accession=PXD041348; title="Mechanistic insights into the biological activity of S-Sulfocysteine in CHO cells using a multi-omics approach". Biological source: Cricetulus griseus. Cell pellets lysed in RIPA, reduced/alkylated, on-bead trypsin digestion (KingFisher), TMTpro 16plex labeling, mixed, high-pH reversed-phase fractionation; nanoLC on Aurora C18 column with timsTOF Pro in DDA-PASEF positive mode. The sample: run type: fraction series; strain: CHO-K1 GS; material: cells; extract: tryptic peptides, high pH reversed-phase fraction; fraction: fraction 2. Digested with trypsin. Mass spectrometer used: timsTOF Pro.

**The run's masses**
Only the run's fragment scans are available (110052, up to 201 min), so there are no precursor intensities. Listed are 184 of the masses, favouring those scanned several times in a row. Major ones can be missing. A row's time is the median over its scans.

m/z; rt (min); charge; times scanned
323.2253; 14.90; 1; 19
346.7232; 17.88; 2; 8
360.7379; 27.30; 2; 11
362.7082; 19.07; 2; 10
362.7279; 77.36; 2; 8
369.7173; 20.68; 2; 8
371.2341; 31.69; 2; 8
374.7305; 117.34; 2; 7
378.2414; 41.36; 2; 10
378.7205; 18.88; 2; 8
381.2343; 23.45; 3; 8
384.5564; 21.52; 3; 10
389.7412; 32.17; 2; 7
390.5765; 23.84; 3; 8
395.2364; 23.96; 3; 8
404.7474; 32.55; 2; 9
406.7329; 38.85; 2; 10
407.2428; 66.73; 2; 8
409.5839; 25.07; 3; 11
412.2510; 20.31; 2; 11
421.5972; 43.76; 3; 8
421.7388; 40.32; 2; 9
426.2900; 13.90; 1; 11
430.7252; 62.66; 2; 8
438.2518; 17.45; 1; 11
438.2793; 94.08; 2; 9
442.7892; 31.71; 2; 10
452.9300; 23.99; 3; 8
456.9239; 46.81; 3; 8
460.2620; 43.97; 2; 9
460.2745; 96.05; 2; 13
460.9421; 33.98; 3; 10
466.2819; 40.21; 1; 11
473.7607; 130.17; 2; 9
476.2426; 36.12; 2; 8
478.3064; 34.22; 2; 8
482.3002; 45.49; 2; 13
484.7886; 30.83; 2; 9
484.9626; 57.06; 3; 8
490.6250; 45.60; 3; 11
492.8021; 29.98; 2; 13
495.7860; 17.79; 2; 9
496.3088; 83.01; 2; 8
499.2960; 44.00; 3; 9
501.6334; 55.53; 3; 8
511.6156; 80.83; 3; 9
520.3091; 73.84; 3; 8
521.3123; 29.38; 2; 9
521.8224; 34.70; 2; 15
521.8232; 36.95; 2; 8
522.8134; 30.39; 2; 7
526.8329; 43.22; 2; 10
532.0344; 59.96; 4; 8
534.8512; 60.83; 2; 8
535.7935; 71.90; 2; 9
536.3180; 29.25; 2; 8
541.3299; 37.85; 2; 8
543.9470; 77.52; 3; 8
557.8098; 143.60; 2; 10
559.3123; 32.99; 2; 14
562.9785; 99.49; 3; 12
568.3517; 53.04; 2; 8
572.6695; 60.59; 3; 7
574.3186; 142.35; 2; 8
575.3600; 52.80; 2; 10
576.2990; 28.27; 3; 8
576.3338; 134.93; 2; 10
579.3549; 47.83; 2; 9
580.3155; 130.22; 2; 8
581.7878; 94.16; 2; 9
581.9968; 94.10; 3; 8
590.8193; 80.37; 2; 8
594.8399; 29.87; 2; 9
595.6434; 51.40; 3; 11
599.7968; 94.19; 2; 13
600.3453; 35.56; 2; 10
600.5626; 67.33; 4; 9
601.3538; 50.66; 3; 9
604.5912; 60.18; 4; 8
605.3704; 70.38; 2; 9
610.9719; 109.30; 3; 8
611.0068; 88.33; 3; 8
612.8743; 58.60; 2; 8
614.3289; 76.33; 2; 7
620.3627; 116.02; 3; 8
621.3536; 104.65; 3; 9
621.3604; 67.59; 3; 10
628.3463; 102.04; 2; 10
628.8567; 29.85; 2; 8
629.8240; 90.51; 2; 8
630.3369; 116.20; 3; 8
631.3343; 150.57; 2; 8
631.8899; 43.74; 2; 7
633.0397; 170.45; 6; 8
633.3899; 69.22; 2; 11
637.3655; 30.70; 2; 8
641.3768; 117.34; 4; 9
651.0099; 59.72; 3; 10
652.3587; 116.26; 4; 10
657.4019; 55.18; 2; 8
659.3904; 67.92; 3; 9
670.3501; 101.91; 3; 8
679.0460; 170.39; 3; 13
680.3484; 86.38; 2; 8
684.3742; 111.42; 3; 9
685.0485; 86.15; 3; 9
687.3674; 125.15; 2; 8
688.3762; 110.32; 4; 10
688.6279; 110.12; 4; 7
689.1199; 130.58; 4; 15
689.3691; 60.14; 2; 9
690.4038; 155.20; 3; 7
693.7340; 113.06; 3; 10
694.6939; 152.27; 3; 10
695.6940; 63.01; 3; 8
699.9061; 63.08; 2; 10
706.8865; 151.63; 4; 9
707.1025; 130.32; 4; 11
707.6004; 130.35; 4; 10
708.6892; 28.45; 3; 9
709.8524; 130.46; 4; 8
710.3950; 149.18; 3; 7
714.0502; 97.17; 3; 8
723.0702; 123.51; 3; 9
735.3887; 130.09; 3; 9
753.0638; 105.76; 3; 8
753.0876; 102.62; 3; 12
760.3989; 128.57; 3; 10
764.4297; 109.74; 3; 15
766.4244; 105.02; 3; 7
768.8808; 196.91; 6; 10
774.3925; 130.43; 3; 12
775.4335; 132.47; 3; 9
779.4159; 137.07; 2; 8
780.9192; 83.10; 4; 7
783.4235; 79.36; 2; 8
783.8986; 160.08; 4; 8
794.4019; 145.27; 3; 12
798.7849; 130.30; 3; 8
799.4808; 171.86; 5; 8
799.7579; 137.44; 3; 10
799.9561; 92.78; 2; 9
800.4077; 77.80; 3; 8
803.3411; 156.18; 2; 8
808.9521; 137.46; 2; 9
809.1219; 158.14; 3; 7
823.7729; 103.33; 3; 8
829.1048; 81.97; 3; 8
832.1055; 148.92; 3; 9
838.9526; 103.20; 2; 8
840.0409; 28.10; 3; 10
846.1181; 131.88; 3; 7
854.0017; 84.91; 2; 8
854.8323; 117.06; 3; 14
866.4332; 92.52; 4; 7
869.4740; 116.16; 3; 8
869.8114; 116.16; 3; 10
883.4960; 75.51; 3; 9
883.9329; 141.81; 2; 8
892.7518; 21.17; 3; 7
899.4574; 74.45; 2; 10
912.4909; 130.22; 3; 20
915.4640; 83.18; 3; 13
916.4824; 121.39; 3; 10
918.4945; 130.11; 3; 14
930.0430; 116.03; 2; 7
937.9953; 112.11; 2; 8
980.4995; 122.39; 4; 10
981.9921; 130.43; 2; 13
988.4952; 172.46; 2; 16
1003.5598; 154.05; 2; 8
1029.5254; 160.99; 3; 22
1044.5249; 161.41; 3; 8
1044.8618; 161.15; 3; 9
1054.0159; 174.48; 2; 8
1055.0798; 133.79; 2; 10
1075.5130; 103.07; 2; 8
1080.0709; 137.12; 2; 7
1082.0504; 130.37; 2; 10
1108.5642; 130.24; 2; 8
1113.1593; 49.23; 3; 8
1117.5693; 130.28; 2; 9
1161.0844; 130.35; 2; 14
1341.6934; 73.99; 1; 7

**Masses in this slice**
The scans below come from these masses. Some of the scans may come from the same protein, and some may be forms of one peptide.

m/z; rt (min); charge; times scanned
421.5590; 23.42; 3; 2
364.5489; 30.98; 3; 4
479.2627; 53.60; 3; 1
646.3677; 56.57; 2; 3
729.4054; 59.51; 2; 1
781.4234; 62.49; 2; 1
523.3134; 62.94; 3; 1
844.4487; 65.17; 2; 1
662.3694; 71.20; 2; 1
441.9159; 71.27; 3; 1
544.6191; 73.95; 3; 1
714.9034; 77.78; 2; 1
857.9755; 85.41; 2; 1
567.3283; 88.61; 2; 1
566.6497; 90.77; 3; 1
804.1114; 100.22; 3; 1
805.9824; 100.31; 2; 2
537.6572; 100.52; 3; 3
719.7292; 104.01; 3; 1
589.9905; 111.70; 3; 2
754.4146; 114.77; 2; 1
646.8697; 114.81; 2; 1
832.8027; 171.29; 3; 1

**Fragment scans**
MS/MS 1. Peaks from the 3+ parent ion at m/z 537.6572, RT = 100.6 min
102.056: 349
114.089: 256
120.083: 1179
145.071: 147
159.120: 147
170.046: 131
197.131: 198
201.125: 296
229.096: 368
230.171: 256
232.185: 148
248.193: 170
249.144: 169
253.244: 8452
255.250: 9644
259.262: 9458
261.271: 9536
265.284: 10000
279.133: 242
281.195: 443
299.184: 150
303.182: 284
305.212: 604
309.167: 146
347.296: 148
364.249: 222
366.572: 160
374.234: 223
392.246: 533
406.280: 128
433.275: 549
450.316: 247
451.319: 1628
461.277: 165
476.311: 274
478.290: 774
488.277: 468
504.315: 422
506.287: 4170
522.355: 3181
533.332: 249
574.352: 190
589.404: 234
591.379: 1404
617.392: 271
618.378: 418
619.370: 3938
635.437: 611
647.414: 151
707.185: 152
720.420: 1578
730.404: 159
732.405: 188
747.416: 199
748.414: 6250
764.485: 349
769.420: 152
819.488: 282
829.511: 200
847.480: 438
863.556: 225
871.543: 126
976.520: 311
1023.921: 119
Interpreted peaks: 102.056 -> immonium E; 305.212 -> intact tag; 364.249 -> a1; 374.234 -> y4-NH3++; 392.246 -> b1; 451.319 -> y1; 478.290 -> a2; 488.277 -> b2-H2O; 506.287 -> b2; 522.355 -> y2; 591.379 -> a3; 619.370 -> b3; 635.437 -> y3; 720.420 -> a4; 730.404 -> b4-H2O; 748.414 -> b4; 764.485 -> y4; 819.488 -> a5; 847.480 -> b5; 863.556 -> y5; 976.520 -> b6
Assignment: [TMTpro]-SNLEVEIAK[TMTpro]
Confidence: 0.99
Source protein: SH3 domain-containing kinase-binding protein 1 (Cd2ap, A0A8C2QK57)

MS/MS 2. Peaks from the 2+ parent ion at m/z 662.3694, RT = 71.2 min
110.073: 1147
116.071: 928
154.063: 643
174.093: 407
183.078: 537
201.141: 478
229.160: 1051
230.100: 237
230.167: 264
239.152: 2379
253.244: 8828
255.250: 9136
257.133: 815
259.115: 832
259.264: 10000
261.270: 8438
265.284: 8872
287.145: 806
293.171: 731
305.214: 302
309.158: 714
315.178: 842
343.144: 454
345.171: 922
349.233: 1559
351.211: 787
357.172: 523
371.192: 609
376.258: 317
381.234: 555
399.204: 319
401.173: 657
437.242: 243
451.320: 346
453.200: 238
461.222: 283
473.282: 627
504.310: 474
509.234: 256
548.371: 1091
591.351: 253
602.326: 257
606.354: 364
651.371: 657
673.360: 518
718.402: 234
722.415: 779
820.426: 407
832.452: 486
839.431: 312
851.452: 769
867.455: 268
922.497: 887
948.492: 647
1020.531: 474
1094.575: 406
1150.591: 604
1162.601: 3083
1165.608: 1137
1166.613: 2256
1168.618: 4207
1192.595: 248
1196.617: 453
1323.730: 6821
Interpreted peaks: 305.214 -> intact tag; 376.258 -> b1; 473.282 -> y4; 504.310 -> b2; 602.326 -> y5; 651.371 -> b3; 673.360 -> y6; 722.415 -> b4; 820.426 -> y7; 851.452 -> b5; 922.497 -> b6; 948.492 -> y8; 1323.730 -> prec
Assignment: [TMTpro]-AQFAEAVQR
Confidence: 0.90
Source protein: E3 UFM1-protein ligase 1 (Ufl1, A0A8C2LM00)

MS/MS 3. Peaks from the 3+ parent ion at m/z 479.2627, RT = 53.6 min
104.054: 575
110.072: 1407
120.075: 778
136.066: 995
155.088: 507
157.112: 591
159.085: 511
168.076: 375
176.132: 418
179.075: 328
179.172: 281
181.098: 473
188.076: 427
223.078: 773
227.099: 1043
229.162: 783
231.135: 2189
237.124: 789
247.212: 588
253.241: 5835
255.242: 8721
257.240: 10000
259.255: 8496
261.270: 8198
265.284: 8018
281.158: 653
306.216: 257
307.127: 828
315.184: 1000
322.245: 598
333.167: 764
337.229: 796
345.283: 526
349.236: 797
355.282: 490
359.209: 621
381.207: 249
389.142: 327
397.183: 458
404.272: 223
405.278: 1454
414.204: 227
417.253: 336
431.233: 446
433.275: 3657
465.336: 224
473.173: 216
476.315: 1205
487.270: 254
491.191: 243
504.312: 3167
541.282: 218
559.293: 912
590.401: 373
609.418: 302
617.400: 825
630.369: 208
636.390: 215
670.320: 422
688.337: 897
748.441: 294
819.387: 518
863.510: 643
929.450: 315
Interpreted peaks: 104.054 -> immonium M; 405.278 -> a1; 414.204 -> y3-NH3; 431.233 -> y3; 433.275 -> b1; 476.315 -> a2; 504.312 -> b2; 559.293 -> y4; 617.400 -> b3; 670.320 -> y5-H2O; 688.337 -> y5; 748.441 -> b4; 819.387 -> y6
Assignment: [TMTpro]-QALMEQQQR
Confidence: 0.90
Source protein: Intersectin-2 isoform X1 (Itsn2, A0A9J7JX91)

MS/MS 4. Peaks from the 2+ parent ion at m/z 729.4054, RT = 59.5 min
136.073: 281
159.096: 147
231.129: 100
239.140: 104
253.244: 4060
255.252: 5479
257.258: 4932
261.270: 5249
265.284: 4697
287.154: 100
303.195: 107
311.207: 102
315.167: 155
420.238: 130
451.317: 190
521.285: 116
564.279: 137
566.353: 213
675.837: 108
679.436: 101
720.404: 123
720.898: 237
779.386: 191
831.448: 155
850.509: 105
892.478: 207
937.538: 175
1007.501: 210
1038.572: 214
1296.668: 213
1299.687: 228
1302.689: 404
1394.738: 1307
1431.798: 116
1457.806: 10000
Interpreted peaks: 420.238 -> b1; 451.317 -> y1; 521.285 -> b2; 566.353 -> y2; 679.436 -> y3; 720.404 -> prec-H2O++; 720.898 -> prec-NH3++; 779.386 -> b5; 850.509 -> y5; 892.478 -> b6; 937.538 -> y6; 1007.501 -> b7; 1038.572 -> y7; 1457.806 -> prec
Assignment: [TMTpro]-DTSGNLDK[TMTpro]
Confidence: 0.90
Source protein: Dedicator of cytokinesis protein 9 isoform X3 (Dock9, A0A9J7F2H8)

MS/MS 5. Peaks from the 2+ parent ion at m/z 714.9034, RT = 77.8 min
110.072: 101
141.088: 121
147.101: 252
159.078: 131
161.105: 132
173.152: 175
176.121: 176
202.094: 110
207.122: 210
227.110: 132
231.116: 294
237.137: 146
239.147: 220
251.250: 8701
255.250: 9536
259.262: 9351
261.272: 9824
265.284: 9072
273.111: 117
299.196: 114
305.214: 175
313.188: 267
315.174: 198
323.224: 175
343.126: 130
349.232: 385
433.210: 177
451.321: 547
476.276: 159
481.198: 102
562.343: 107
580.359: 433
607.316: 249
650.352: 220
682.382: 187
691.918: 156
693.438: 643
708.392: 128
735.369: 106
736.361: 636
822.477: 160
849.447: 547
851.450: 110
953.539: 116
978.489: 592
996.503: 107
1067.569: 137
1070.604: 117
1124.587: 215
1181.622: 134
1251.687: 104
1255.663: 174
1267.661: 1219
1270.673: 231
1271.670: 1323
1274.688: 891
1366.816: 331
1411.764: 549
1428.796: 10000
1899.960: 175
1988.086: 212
Interpreted peaks: 305.214 -> intact tag; 451.321 -> y1; 476.276 -> b2; 562.343 -> y2-H2O; 580.359 -> y2; 607.316 -> b3; 693.438 -> y3; 736.361 -> b4; 822.477 -> y4; 849.447 -> b5; 953.539 -> y5; 978.489 -> b6; 1067.569 -> y6; 1428.796 -> prec
Assignment: [TMTpro]-GNMELEK[TMTpro]
Confidence: 0.90
Source protein: Intersectin-2 isoform X1 (Itsn2, A0A9J7JX91)

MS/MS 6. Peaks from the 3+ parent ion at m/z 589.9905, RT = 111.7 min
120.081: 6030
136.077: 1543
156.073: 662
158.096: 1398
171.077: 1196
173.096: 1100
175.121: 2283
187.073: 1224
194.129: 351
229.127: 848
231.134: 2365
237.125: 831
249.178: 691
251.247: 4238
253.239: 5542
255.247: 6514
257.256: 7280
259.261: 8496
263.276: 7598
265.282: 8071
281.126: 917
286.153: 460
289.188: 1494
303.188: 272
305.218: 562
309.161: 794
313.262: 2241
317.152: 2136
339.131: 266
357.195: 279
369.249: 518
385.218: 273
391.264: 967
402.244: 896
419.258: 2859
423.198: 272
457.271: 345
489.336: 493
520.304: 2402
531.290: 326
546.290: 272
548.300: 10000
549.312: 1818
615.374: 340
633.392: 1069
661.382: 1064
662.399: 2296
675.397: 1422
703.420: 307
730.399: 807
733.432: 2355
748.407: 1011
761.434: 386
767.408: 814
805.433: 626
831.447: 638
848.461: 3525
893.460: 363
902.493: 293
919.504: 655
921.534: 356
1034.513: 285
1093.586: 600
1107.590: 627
Interpreted peaks: 120.081 -> immonium F; 175.121 -> y1; 286.153 -> y2-NH3; 385.218 -> y3-NH3; 391.264 -> a1; 402.244 -> y3; 419.258 -> b1; 520.304 -> a2; 548.300 -> b2; 549.312 -> y4; 633.392 -> a3; 661.382 -> b3; 662.399 -> y5; 730.399 -> b4-H2O; 733.432 -> y6; 748.407 -> b4; 831.447 -> b5-H2O; 848.461 -> y7; 902.493 -> b6-H2O; 919.504 -> y8; 1107.590 -> y10
Assignment: [TMTpro]-NEISTADAIFVQR
Confidence: 0.99
Source protein: Plasminogen activator inhibitor 1 (Serpine1, A0A3L7HLU5)

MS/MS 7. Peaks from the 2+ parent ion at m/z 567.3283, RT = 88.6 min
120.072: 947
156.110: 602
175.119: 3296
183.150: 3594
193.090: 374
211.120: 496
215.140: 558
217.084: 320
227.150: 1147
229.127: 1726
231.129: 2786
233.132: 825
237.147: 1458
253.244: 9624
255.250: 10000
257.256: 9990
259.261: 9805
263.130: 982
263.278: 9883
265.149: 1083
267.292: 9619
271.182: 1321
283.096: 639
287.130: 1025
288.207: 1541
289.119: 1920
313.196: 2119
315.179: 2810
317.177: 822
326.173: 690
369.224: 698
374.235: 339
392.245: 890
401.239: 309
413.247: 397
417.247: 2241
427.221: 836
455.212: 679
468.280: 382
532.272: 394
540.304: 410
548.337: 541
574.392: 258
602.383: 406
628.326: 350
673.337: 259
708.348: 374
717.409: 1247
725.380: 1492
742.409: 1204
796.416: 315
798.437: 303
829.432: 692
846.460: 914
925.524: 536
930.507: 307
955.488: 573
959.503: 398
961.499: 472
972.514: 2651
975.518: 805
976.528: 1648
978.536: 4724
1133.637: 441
Interpreted peaks: 175.119 -> y1; 392.245 -> b1; 417.247 -> y3; 532.272 -> y4; 574.392 -> a3; 602.383 -> b3; 628.326 -> y5-NH3; 717.409 -> b4; 725.380 -> y6-NH3; 742.409 -> y6; 846.460 -> b5
Assignment: [TMTpro]-SPLDELR
Confidence: 0.90
Source protein: SH3 domain-containing kinase-binding protein 1 (Cd2ap, A0A8C2QK57)

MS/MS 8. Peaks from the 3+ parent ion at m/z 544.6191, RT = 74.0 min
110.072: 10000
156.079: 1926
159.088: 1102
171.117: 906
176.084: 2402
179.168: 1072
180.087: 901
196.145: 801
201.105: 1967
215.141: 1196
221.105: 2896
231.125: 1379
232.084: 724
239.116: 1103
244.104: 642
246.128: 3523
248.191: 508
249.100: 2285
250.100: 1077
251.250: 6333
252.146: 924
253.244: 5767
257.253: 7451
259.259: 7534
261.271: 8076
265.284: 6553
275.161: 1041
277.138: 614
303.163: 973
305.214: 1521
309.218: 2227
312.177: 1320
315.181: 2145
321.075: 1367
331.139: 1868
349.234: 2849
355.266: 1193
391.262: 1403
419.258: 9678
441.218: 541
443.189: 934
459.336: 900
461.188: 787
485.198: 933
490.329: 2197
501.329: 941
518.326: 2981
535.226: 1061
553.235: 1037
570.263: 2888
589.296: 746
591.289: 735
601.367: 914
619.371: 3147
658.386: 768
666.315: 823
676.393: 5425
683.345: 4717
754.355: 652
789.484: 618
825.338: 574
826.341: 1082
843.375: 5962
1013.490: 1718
Interpreted peaks: 110.072 -> immonium H; 305.214 -> intact tag; 312.177 -> y2; 391.262 -> a1; 419.258 -> b1; 441.218 -> y3; 490.329 -> a2; 518.326 -> b2; 553.235 -> y4-NH3; 570.263 -> y4; 601.367 -> b3-H2O; 619.371 -> b3; 658.386 -> b4-H2O; 666.315 -> y5-NH3; 676.393 -> b4; 683.345 -> y5; 789.484 -> b5; 826.341 -> y6-NH3; 843.375 -> y6; 1013.490 -> y8
Assignment: [TMTpro]-NVTGLC[Carbamidomethyl]LEEHR
Confidence: 0.99
Source protein: Large ribosomal subunit protein mL66 (LOC113832540, A0A9J7EYW3)

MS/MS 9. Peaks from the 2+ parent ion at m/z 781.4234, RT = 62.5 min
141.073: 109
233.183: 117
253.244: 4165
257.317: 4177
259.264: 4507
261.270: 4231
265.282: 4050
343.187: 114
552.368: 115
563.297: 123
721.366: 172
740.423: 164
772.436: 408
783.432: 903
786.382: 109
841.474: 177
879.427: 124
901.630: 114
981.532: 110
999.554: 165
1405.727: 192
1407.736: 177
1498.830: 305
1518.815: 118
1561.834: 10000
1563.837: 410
Interpreted peaks: 552.368 -> y2; 563.297 -> b2; 721.366 -> b4; 740.423 -> y4; 841.474 -> y5; 879.427 -> b6; 981.532 -> y7-H2O; 999.554 -> y7; 1561.834 -> prec
Assignment: [TMTpro]-EESATGMTK[TMTpro]
Confidence: 0.90
Source protein: N6-Methyl-AMP deaminase (Adal, G3H0V6)

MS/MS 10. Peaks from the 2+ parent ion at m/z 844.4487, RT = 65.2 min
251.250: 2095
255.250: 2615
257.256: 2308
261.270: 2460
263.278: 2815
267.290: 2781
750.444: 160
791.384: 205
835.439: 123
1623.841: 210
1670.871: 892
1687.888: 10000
Interpreted peaks: 750.444 -> y5; 791.384 -> b4; 835.439 -> prec-H2O++; 1687.888 -> prec
Assignment: [TMTpro]-DQENFGNAGK[TMTpro]
Confidence: 0.60
Source protein: Intersectin-2 isoform X1 (Itsn2, A0A9J7JX91), if the peptide is right

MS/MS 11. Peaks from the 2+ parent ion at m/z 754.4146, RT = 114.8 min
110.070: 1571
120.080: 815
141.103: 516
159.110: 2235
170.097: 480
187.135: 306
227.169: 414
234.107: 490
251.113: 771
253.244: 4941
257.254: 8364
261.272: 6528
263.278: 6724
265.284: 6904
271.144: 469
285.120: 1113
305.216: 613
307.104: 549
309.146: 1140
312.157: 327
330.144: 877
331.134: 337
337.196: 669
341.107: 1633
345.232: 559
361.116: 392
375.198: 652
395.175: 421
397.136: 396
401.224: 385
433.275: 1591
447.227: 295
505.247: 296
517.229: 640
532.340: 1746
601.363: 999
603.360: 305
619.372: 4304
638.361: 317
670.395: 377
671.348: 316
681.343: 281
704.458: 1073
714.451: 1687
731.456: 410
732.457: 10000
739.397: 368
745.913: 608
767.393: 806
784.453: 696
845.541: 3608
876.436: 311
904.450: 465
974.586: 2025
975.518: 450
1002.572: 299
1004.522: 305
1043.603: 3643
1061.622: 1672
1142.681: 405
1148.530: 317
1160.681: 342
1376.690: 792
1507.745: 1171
Interpreted peaks: 234.107 -> y2; 305.216 -> intact tag; 330.144 -> y3-H2O; 433.275 -> b1; 447.227 -> y4; 517.229 -> y5-NH3; 532.340 -> b2; 601.363 -> b3-H2O; 619.372 -> b3; 704.458 -> a4; 714.451 -> b4-H2O; 732.457 -> b4; 745.913 -> prec-NH3++; 845.541 -> b5; 974.586 -> b6; 1043.603 -> b7-H2O; 1061.622 -> b7; 1142.681 -> b8-H2O; 1160.681 -> b8
Assignment: [TMTpro]-QVSILESVNTN
Confidence: 0.99
Source protein: E3 UFM1-protein ligase 1 (Ufl1, A0A8C2LM00)

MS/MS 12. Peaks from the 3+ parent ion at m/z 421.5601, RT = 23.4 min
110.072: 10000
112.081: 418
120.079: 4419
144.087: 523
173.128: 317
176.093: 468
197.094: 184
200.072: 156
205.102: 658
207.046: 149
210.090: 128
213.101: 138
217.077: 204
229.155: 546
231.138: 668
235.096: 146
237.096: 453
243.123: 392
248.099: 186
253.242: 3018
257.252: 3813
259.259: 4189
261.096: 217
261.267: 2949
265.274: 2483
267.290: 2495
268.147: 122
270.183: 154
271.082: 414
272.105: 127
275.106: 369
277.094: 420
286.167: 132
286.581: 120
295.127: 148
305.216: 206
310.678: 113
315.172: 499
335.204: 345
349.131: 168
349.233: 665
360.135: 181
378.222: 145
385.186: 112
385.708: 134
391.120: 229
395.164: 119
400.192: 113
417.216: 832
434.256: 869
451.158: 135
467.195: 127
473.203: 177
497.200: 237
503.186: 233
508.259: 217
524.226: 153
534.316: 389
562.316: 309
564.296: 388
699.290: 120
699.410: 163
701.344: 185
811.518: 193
Interpreted peaks: 110.072 -> immonium H; 120.079 -> immonium F; 305.216 -> intact tag; 400.192 -> y3-NH3; 417.216 -> y3; 434.256 -> b1; 534.316 -> a2; 562.316 -> b2; 564.296 -> y4; 701.344 -> y5
Assignment: [TMTpro]-EQHFNQR
Confidence: 0.80
Source protein: Cap-specific mRNA (nucleoside-2'-O-)-methyltransferase 1 (Cmtr1, G3HKE3), if the peptide is right

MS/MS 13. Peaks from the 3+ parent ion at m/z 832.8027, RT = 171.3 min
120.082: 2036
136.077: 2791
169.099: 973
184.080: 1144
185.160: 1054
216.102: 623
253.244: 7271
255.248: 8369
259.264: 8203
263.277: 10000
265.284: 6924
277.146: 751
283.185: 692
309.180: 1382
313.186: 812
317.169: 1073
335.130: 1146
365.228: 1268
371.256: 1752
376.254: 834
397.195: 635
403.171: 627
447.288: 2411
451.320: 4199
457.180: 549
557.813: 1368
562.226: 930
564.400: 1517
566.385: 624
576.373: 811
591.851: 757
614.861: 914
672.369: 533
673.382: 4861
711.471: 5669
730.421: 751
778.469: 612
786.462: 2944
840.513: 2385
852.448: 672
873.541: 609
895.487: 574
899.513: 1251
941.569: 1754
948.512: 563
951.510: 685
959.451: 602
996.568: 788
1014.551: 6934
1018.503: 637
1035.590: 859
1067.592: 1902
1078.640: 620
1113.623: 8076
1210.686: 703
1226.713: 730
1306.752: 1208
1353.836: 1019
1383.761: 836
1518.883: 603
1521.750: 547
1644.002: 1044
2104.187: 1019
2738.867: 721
Interpreted peaks: 120.082 -> immonium F; 376.254 -> b1; 447.288 -> b2; 451.320 -> y1; 564.400 -> y2; 673.382 -> b4; 711.471 -> y3; 786.462 -> b5; 840.513 -> y4; 941.569 -> y5; 1014.551 -> b7; 1113.623 -> b8; 1226.713 -> b9; 1383.761 -> y9
Assignment: [TMTpro]-AAPEINNVIEEATEFIK[TMTpro]
Confidence: 0.99
Source protein: FUN14 domain-containing protein 1 (Fundc1, A0A061HV22)

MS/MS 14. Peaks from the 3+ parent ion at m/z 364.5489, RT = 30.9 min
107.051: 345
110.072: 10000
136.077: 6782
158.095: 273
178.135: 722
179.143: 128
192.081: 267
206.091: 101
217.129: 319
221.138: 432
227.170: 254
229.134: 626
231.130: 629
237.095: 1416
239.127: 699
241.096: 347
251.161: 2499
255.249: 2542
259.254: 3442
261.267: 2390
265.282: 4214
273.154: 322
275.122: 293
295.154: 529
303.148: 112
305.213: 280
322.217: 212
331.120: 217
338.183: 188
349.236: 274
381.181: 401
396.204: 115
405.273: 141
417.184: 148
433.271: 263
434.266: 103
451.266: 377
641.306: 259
Interpreted peaks: none
Assignment: none found

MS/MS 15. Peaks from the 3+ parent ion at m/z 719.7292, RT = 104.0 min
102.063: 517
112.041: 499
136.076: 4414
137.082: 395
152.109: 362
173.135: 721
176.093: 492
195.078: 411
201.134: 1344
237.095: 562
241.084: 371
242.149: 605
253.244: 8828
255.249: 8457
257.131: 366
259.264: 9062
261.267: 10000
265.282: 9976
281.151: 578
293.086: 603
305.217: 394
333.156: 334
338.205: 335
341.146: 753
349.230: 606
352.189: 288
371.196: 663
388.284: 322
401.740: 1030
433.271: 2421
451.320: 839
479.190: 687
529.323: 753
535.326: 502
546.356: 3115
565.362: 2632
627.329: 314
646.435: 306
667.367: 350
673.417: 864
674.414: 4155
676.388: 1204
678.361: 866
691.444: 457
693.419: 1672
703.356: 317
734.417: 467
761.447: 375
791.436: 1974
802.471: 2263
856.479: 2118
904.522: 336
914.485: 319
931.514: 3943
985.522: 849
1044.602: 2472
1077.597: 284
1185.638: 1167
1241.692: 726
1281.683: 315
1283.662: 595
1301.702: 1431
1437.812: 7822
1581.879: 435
Interpreted peaks: 136.076 -> immonium Y; 433.271 -> b1; 451.320 -> y1; 529.323 -> b2-NH3; 546.356 -> b2; 565.362 -> y2; 674.414 -> b3; 676.388 -> y3-NH3; 678.361 -> y8++; 693.419 -> y3; 802.471 -> b4; 856.479 -> y4; 914.485 -> b5-NH3; 931.514 -> b5; 985.522 -> y5; 1044.602 -> b6; 1301.702 -> b8
Assignment: [TMTpro]-QLQQELQEYQNK[TMTpro]
Confidence: 0.99
Source protein: Intersectin-2 isoform X1 (Itsn2, A0A9J7JX91)

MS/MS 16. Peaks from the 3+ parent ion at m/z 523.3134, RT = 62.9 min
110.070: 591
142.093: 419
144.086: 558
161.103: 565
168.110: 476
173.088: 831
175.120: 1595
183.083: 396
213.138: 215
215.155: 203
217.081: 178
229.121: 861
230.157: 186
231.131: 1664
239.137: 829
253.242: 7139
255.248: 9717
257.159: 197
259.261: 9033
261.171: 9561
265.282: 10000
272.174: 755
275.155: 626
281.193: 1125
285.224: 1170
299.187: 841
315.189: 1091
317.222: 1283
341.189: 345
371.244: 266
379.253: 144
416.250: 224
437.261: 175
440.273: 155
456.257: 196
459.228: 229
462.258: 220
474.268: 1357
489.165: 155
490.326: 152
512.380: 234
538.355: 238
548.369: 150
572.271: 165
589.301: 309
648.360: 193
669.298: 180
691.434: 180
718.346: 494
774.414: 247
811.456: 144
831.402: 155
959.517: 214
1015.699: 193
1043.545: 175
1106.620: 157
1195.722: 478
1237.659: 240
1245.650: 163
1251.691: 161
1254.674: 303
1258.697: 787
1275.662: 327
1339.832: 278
Interpreted peaks: 175.120 -> y1; 229.121 -> y4-NH3++; 257.159 -> y2-NH3; 456.257 -> y4-H2O; 474.268 -> y4; 490.326 -> b3++; 572.271 -> y5-NH3; 589.301 -> y5; 718.346 -> y6
Assignment: [TMTpro]-K[TMTpro]LEDEAVR
Confidence: 0.90
Source protein: Intersectin-2 isoform X1 (Itsn2, A0A9J7JX91)

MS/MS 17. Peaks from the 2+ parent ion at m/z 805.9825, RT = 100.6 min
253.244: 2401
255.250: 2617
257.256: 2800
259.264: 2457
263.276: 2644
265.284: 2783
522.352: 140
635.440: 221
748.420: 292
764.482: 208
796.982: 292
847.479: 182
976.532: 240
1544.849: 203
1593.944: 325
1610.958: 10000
Same neutral mass as scan 1, in a different charge state and at about the same time. Shared peaks include scan 1's b4, b5, b6, y2, y3 and y4.
Interpreted peaks: 522.352 -> y2; 635.440 -> y3; 748.420 -> b4; 764.482 -> y4; 796.982 -> prec-H2O++; 847.479 -> b5; 976.532 -> b6; 1610.958 -> prec
Assignment: [TMTpro]-SNLEVEIAK[TMTpro]
Confidence: 0.90
Source protein: SH3 domain-containing kinase-binding protein 1 (Cd2ap, A0A8C2QK57)

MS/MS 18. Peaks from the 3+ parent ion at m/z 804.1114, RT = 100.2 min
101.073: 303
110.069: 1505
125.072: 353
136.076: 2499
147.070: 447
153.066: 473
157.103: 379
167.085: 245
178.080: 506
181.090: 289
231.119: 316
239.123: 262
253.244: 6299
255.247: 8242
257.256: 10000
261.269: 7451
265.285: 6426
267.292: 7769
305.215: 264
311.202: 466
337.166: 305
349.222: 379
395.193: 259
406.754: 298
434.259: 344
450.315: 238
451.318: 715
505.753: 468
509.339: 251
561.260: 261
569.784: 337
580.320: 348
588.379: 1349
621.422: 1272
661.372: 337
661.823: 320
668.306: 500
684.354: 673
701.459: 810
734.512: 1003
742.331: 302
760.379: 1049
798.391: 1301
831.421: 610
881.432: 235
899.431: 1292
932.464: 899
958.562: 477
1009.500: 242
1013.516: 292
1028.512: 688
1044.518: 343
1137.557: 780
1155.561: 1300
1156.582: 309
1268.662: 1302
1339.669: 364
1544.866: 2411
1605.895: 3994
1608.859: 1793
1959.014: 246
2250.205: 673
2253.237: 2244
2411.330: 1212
Interpreted peaks: 110.069 -> immonium H; 136.076 -> immonium Y; 305.215 -> intact tag; 406.754 -> y4-NH3++; 434.259 -> b1; 451.318 -> y1; 588.379 -> y2; 684.354 -> b3; 701.459 -> y3; 798.391 -> b4; 881.432 -> b5-H2O; 899.431 -> b5; 958.562 -> y5; 1009.500 -> b6-H2O; 1137.557 -> b7-H2O; 1155.561 -> b7; 1268.662 -> b8; 1339.669 -> b9
Assignment: [TMTpro]-ESYNTQQLALEQLHK[TMTpro]
Confidence: 0.99
Source protein: Intersectin-2 isoform X1 (Itsn2, A0A9J7JX91)

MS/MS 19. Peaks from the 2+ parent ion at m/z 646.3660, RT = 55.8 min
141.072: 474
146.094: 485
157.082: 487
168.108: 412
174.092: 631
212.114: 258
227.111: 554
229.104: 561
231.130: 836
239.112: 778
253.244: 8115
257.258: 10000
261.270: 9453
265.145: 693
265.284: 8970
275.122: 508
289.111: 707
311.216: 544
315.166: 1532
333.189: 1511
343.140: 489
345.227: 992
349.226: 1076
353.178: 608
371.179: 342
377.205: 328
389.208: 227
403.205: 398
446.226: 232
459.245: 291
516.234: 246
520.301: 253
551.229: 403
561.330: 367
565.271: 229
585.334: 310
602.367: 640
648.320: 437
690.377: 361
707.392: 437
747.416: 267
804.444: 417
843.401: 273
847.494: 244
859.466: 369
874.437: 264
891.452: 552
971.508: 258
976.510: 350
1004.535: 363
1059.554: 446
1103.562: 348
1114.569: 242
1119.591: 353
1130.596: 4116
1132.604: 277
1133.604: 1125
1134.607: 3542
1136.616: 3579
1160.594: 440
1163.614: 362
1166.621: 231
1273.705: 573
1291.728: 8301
Interpreted peaks: 561.330 -> b2; 585.334 -> y5-NH3; 602.367 -> y5; 690.377 -> b3; 859.466 -> y7; 1004.535 -> b6; 1291.728 -> prec
Assignment: [TMTpro]-QQELNSLR
Confidence: 0.35
Source protein: Centrosomal protein 250 (Cep250, A0A8C2LV75), if the peptide is right

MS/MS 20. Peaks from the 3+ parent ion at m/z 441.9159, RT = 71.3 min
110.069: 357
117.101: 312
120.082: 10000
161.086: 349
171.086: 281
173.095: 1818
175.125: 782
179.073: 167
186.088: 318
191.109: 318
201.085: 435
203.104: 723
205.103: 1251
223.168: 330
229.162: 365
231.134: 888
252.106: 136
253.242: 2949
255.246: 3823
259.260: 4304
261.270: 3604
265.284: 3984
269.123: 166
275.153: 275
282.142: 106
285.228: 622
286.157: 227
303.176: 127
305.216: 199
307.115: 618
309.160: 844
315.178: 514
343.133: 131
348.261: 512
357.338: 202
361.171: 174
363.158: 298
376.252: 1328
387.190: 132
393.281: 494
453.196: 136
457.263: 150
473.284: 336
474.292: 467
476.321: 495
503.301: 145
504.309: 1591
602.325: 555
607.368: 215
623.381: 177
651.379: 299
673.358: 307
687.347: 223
Same neutral mass as scan 2, at another charge and at about the same time. Shared peaks include scan 2's b1, b2, b3, y4, y5 and y6.
Interpreted peaks: 120.082 -> immonium F; 303.176 -> y2; 305.216 -> intact tag; 348.261 -> a1; 376.252 -> b1; 473.284 -> y4; 476.321 -> a2; 504.309 -> b2; 602.325 -> y5; 623.381 -> a3; 651.379 -> b3; 673.358 -> y6
Assignment: [TMTpro]-AQFAEAVQR
Confidence: 0.99
Source protein: E3 UFM1-protein ligase 1 (Ufl1, A0A8C2LM00)

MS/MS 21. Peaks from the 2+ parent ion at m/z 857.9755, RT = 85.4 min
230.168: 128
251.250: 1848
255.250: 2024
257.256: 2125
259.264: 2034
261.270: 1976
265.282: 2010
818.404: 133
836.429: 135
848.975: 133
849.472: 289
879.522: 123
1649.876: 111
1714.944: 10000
Interpreted peaks: 836.429 -> b5; 848.975 -> prec-H2O++; 849.472 -> prec-NH3++; 879.522 -> y7; 1714.944 -> prec
Assignment: [TMTpro]-ESSLDGLGGSGK[TMTpro]
Confidence: 0.60
Source protein: Protein phosphatase 1, regulatory subunit 13 like (A0A8C2MQ97), if the peptide is right

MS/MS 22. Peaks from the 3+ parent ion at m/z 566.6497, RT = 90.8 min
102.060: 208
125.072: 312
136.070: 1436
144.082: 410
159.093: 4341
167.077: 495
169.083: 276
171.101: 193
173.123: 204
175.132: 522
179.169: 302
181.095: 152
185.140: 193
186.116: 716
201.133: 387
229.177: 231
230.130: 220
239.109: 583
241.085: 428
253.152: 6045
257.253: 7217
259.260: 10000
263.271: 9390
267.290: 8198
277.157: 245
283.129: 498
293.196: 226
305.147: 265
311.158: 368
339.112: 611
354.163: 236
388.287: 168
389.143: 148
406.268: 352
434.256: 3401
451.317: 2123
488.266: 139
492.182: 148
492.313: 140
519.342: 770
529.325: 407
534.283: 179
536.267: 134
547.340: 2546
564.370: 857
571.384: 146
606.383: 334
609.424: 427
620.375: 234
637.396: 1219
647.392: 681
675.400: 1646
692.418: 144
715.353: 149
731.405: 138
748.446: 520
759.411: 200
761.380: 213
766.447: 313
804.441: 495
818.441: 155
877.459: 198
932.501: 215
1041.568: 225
Interpreted peaks: 159.093 -> immonium W; 406.268 -> a1; 434.256 -> b1; 451.317 -> y1; 519.342 -> a2; 529.325 -> b2-H2O; 547.340 -> b2; 620.375 -> y2-NH3; 637.396 -> y2; 675.400 -> b3; 766.447 -> y3; 804.441 -> b4; 932.501 -> b5
Assignment: [TMTpro]-ELQEQEWK[TMTpro]
Confidence: 0.99
Source protein: Intersectin-2 isoform X1 (Itsn2, A0A9J7JX91)

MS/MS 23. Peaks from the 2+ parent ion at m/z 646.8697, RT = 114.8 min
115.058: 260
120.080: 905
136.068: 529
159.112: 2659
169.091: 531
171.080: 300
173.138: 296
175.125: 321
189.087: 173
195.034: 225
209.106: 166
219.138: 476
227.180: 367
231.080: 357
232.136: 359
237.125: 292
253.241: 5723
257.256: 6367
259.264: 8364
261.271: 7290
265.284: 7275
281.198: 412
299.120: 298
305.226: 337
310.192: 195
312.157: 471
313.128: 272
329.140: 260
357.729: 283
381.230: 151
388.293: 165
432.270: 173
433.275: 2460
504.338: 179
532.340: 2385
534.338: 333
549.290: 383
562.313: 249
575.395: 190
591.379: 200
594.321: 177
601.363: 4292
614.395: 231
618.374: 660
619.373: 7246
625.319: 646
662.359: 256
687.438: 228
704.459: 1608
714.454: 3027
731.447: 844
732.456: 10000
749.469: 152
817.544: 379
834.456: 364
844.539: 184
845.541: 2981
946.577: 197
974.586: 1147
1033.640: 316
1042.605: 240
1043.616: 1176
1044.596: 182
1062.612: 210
Against scan 11, this peptide measures about 215.09 Da lighter. Shared peaks include that scan's b1, b2, b3, b4, b5 and b6.
Interpreted peaks: 433.275 -> b1; 532.340 -> b2; 591.379 -> a3; 601.363 -> b3-H2O; 619.373 -> b3; 704.459 -> a4; 714.454 -> b4-H2O; 732.456 -> b4; 817.544 -> a5; 845.541 -> b5; 974.586 -> b6; 1043.616 -> b7-H2O; 1044.596 -> b7-NH3
Assignment: [TMTpro]-QVSILESVN
Confidence: 0.98
Source protein: E3 UFM1-protein ligase 1 (Ufl1, A0A8C2LM00)

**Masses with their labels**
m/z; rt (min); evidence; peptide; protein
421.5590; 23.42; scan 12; [TMTpro]-EQHFNQR (uncertain); Cmtr1, if the peptide is right
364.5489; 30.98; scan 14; unlabelled; -
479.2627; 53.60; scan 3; [TMTpro]-QALMEQQQR; Itsn2
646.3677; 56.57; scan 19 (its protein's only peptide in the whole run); [TMTpro]-QQELNSLR (only a guess); Cep250, if the peptide is right (rests on one peptide)
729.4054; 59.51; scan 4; [TMTpro]-DTSGNLDK[TMTpro]; Dock9
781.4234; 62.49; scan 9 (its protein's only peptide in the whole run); [TMTpro]-EESATGMTK[TMTpro]; Adal (rests on one peptide)
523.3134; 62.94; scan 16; [TMTpro]-K[TMTpro]LEDEAVR; Itsn2
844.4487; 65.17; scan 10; [TMTpro]-DQENFGNAGK[TMTpro] (uncertain); Itsn2, if the peptide is right
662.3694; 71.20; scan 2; [TMTpro]-AQFAEAVQR; Ufl1
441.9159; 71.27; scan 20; [TMTpro]-AQFAEAVQR; Ufl1
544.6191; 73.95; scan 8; [TMTpro]-NVTGLC[Carbamidomethyl]LEEHR; Large ribosomal subunit protein mL66 (A0A9J7EYW3)
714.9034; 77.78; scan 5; [TMTpro]-GNMELEK[TMTpro]; Itsn2
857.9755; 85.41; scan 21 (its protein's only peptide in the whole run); [TMTpro]-ESSLDGLGGSGK[TMTpro] (uncertain); Protein phosphatase 1, regulatory subunit 13 like (A0A8C2MQ97), if the peptide is right (rests on one peptide)
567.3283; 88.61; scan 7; [TMTpro]-SPLDELR; Cd2ap
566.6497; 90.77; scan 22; [TMTpro]-ELQEQEWK[TMTpro]; Itsn2
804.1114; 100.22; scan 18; [TMTpro]-ESYNTQQLALEQLHK[TMTpro]; Itsn2
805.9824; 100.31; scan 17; [TMTpro]-SNLEVEIAK[TMTpro]; Cd2ap
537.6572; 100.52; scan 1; [TMTpro]-SNLEVEIAK[TMTpro]; Cd2ap
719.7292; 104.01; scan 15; [TMTpro]-QLQQELQEYQNK[TMTpro]; Itsn2
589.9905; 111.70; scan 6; [TMTpro]-NEISTADAIFVQR; Serpine1
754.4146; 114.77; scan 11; [TMTpro]-QVSILESVNTN; Ufl1
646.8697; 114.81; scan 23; [TMTpro]-QVSILESVN; Ufl1
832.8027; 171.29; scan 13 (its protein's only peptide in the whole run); [TMTpro]-AAPEINNVIEEATEFIK[TMTpro]; Fundc1 (rests on one peptide)

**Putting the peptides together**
- Scans 1, 7 and 17: 2 peptides of SH3 domain-containing kinase-binding protein 1 (Cd2ap, A0A8C2QK57). These scans cover residues 579-585 and 621-629 of its 637 residues.
- Scans 2, 11, 20 and 23: 3 peptides of E3 UFM1-protein ligase 1 (Ufl1, A0A8C2LM00). These scans cover residues 18-26 and 403-413 of its 793 residues.
- Scans 3, 5, 15, 16, 18 and 22: 6 peptides of Intersectin-2 isoform X1 (Itsn2, A0A9J7JX91). These scans cover residues 375-381, 384-392, 411-418, 540-551, 626-640 and 661-668 of its 1660 residues. Scan 10 may belong here too.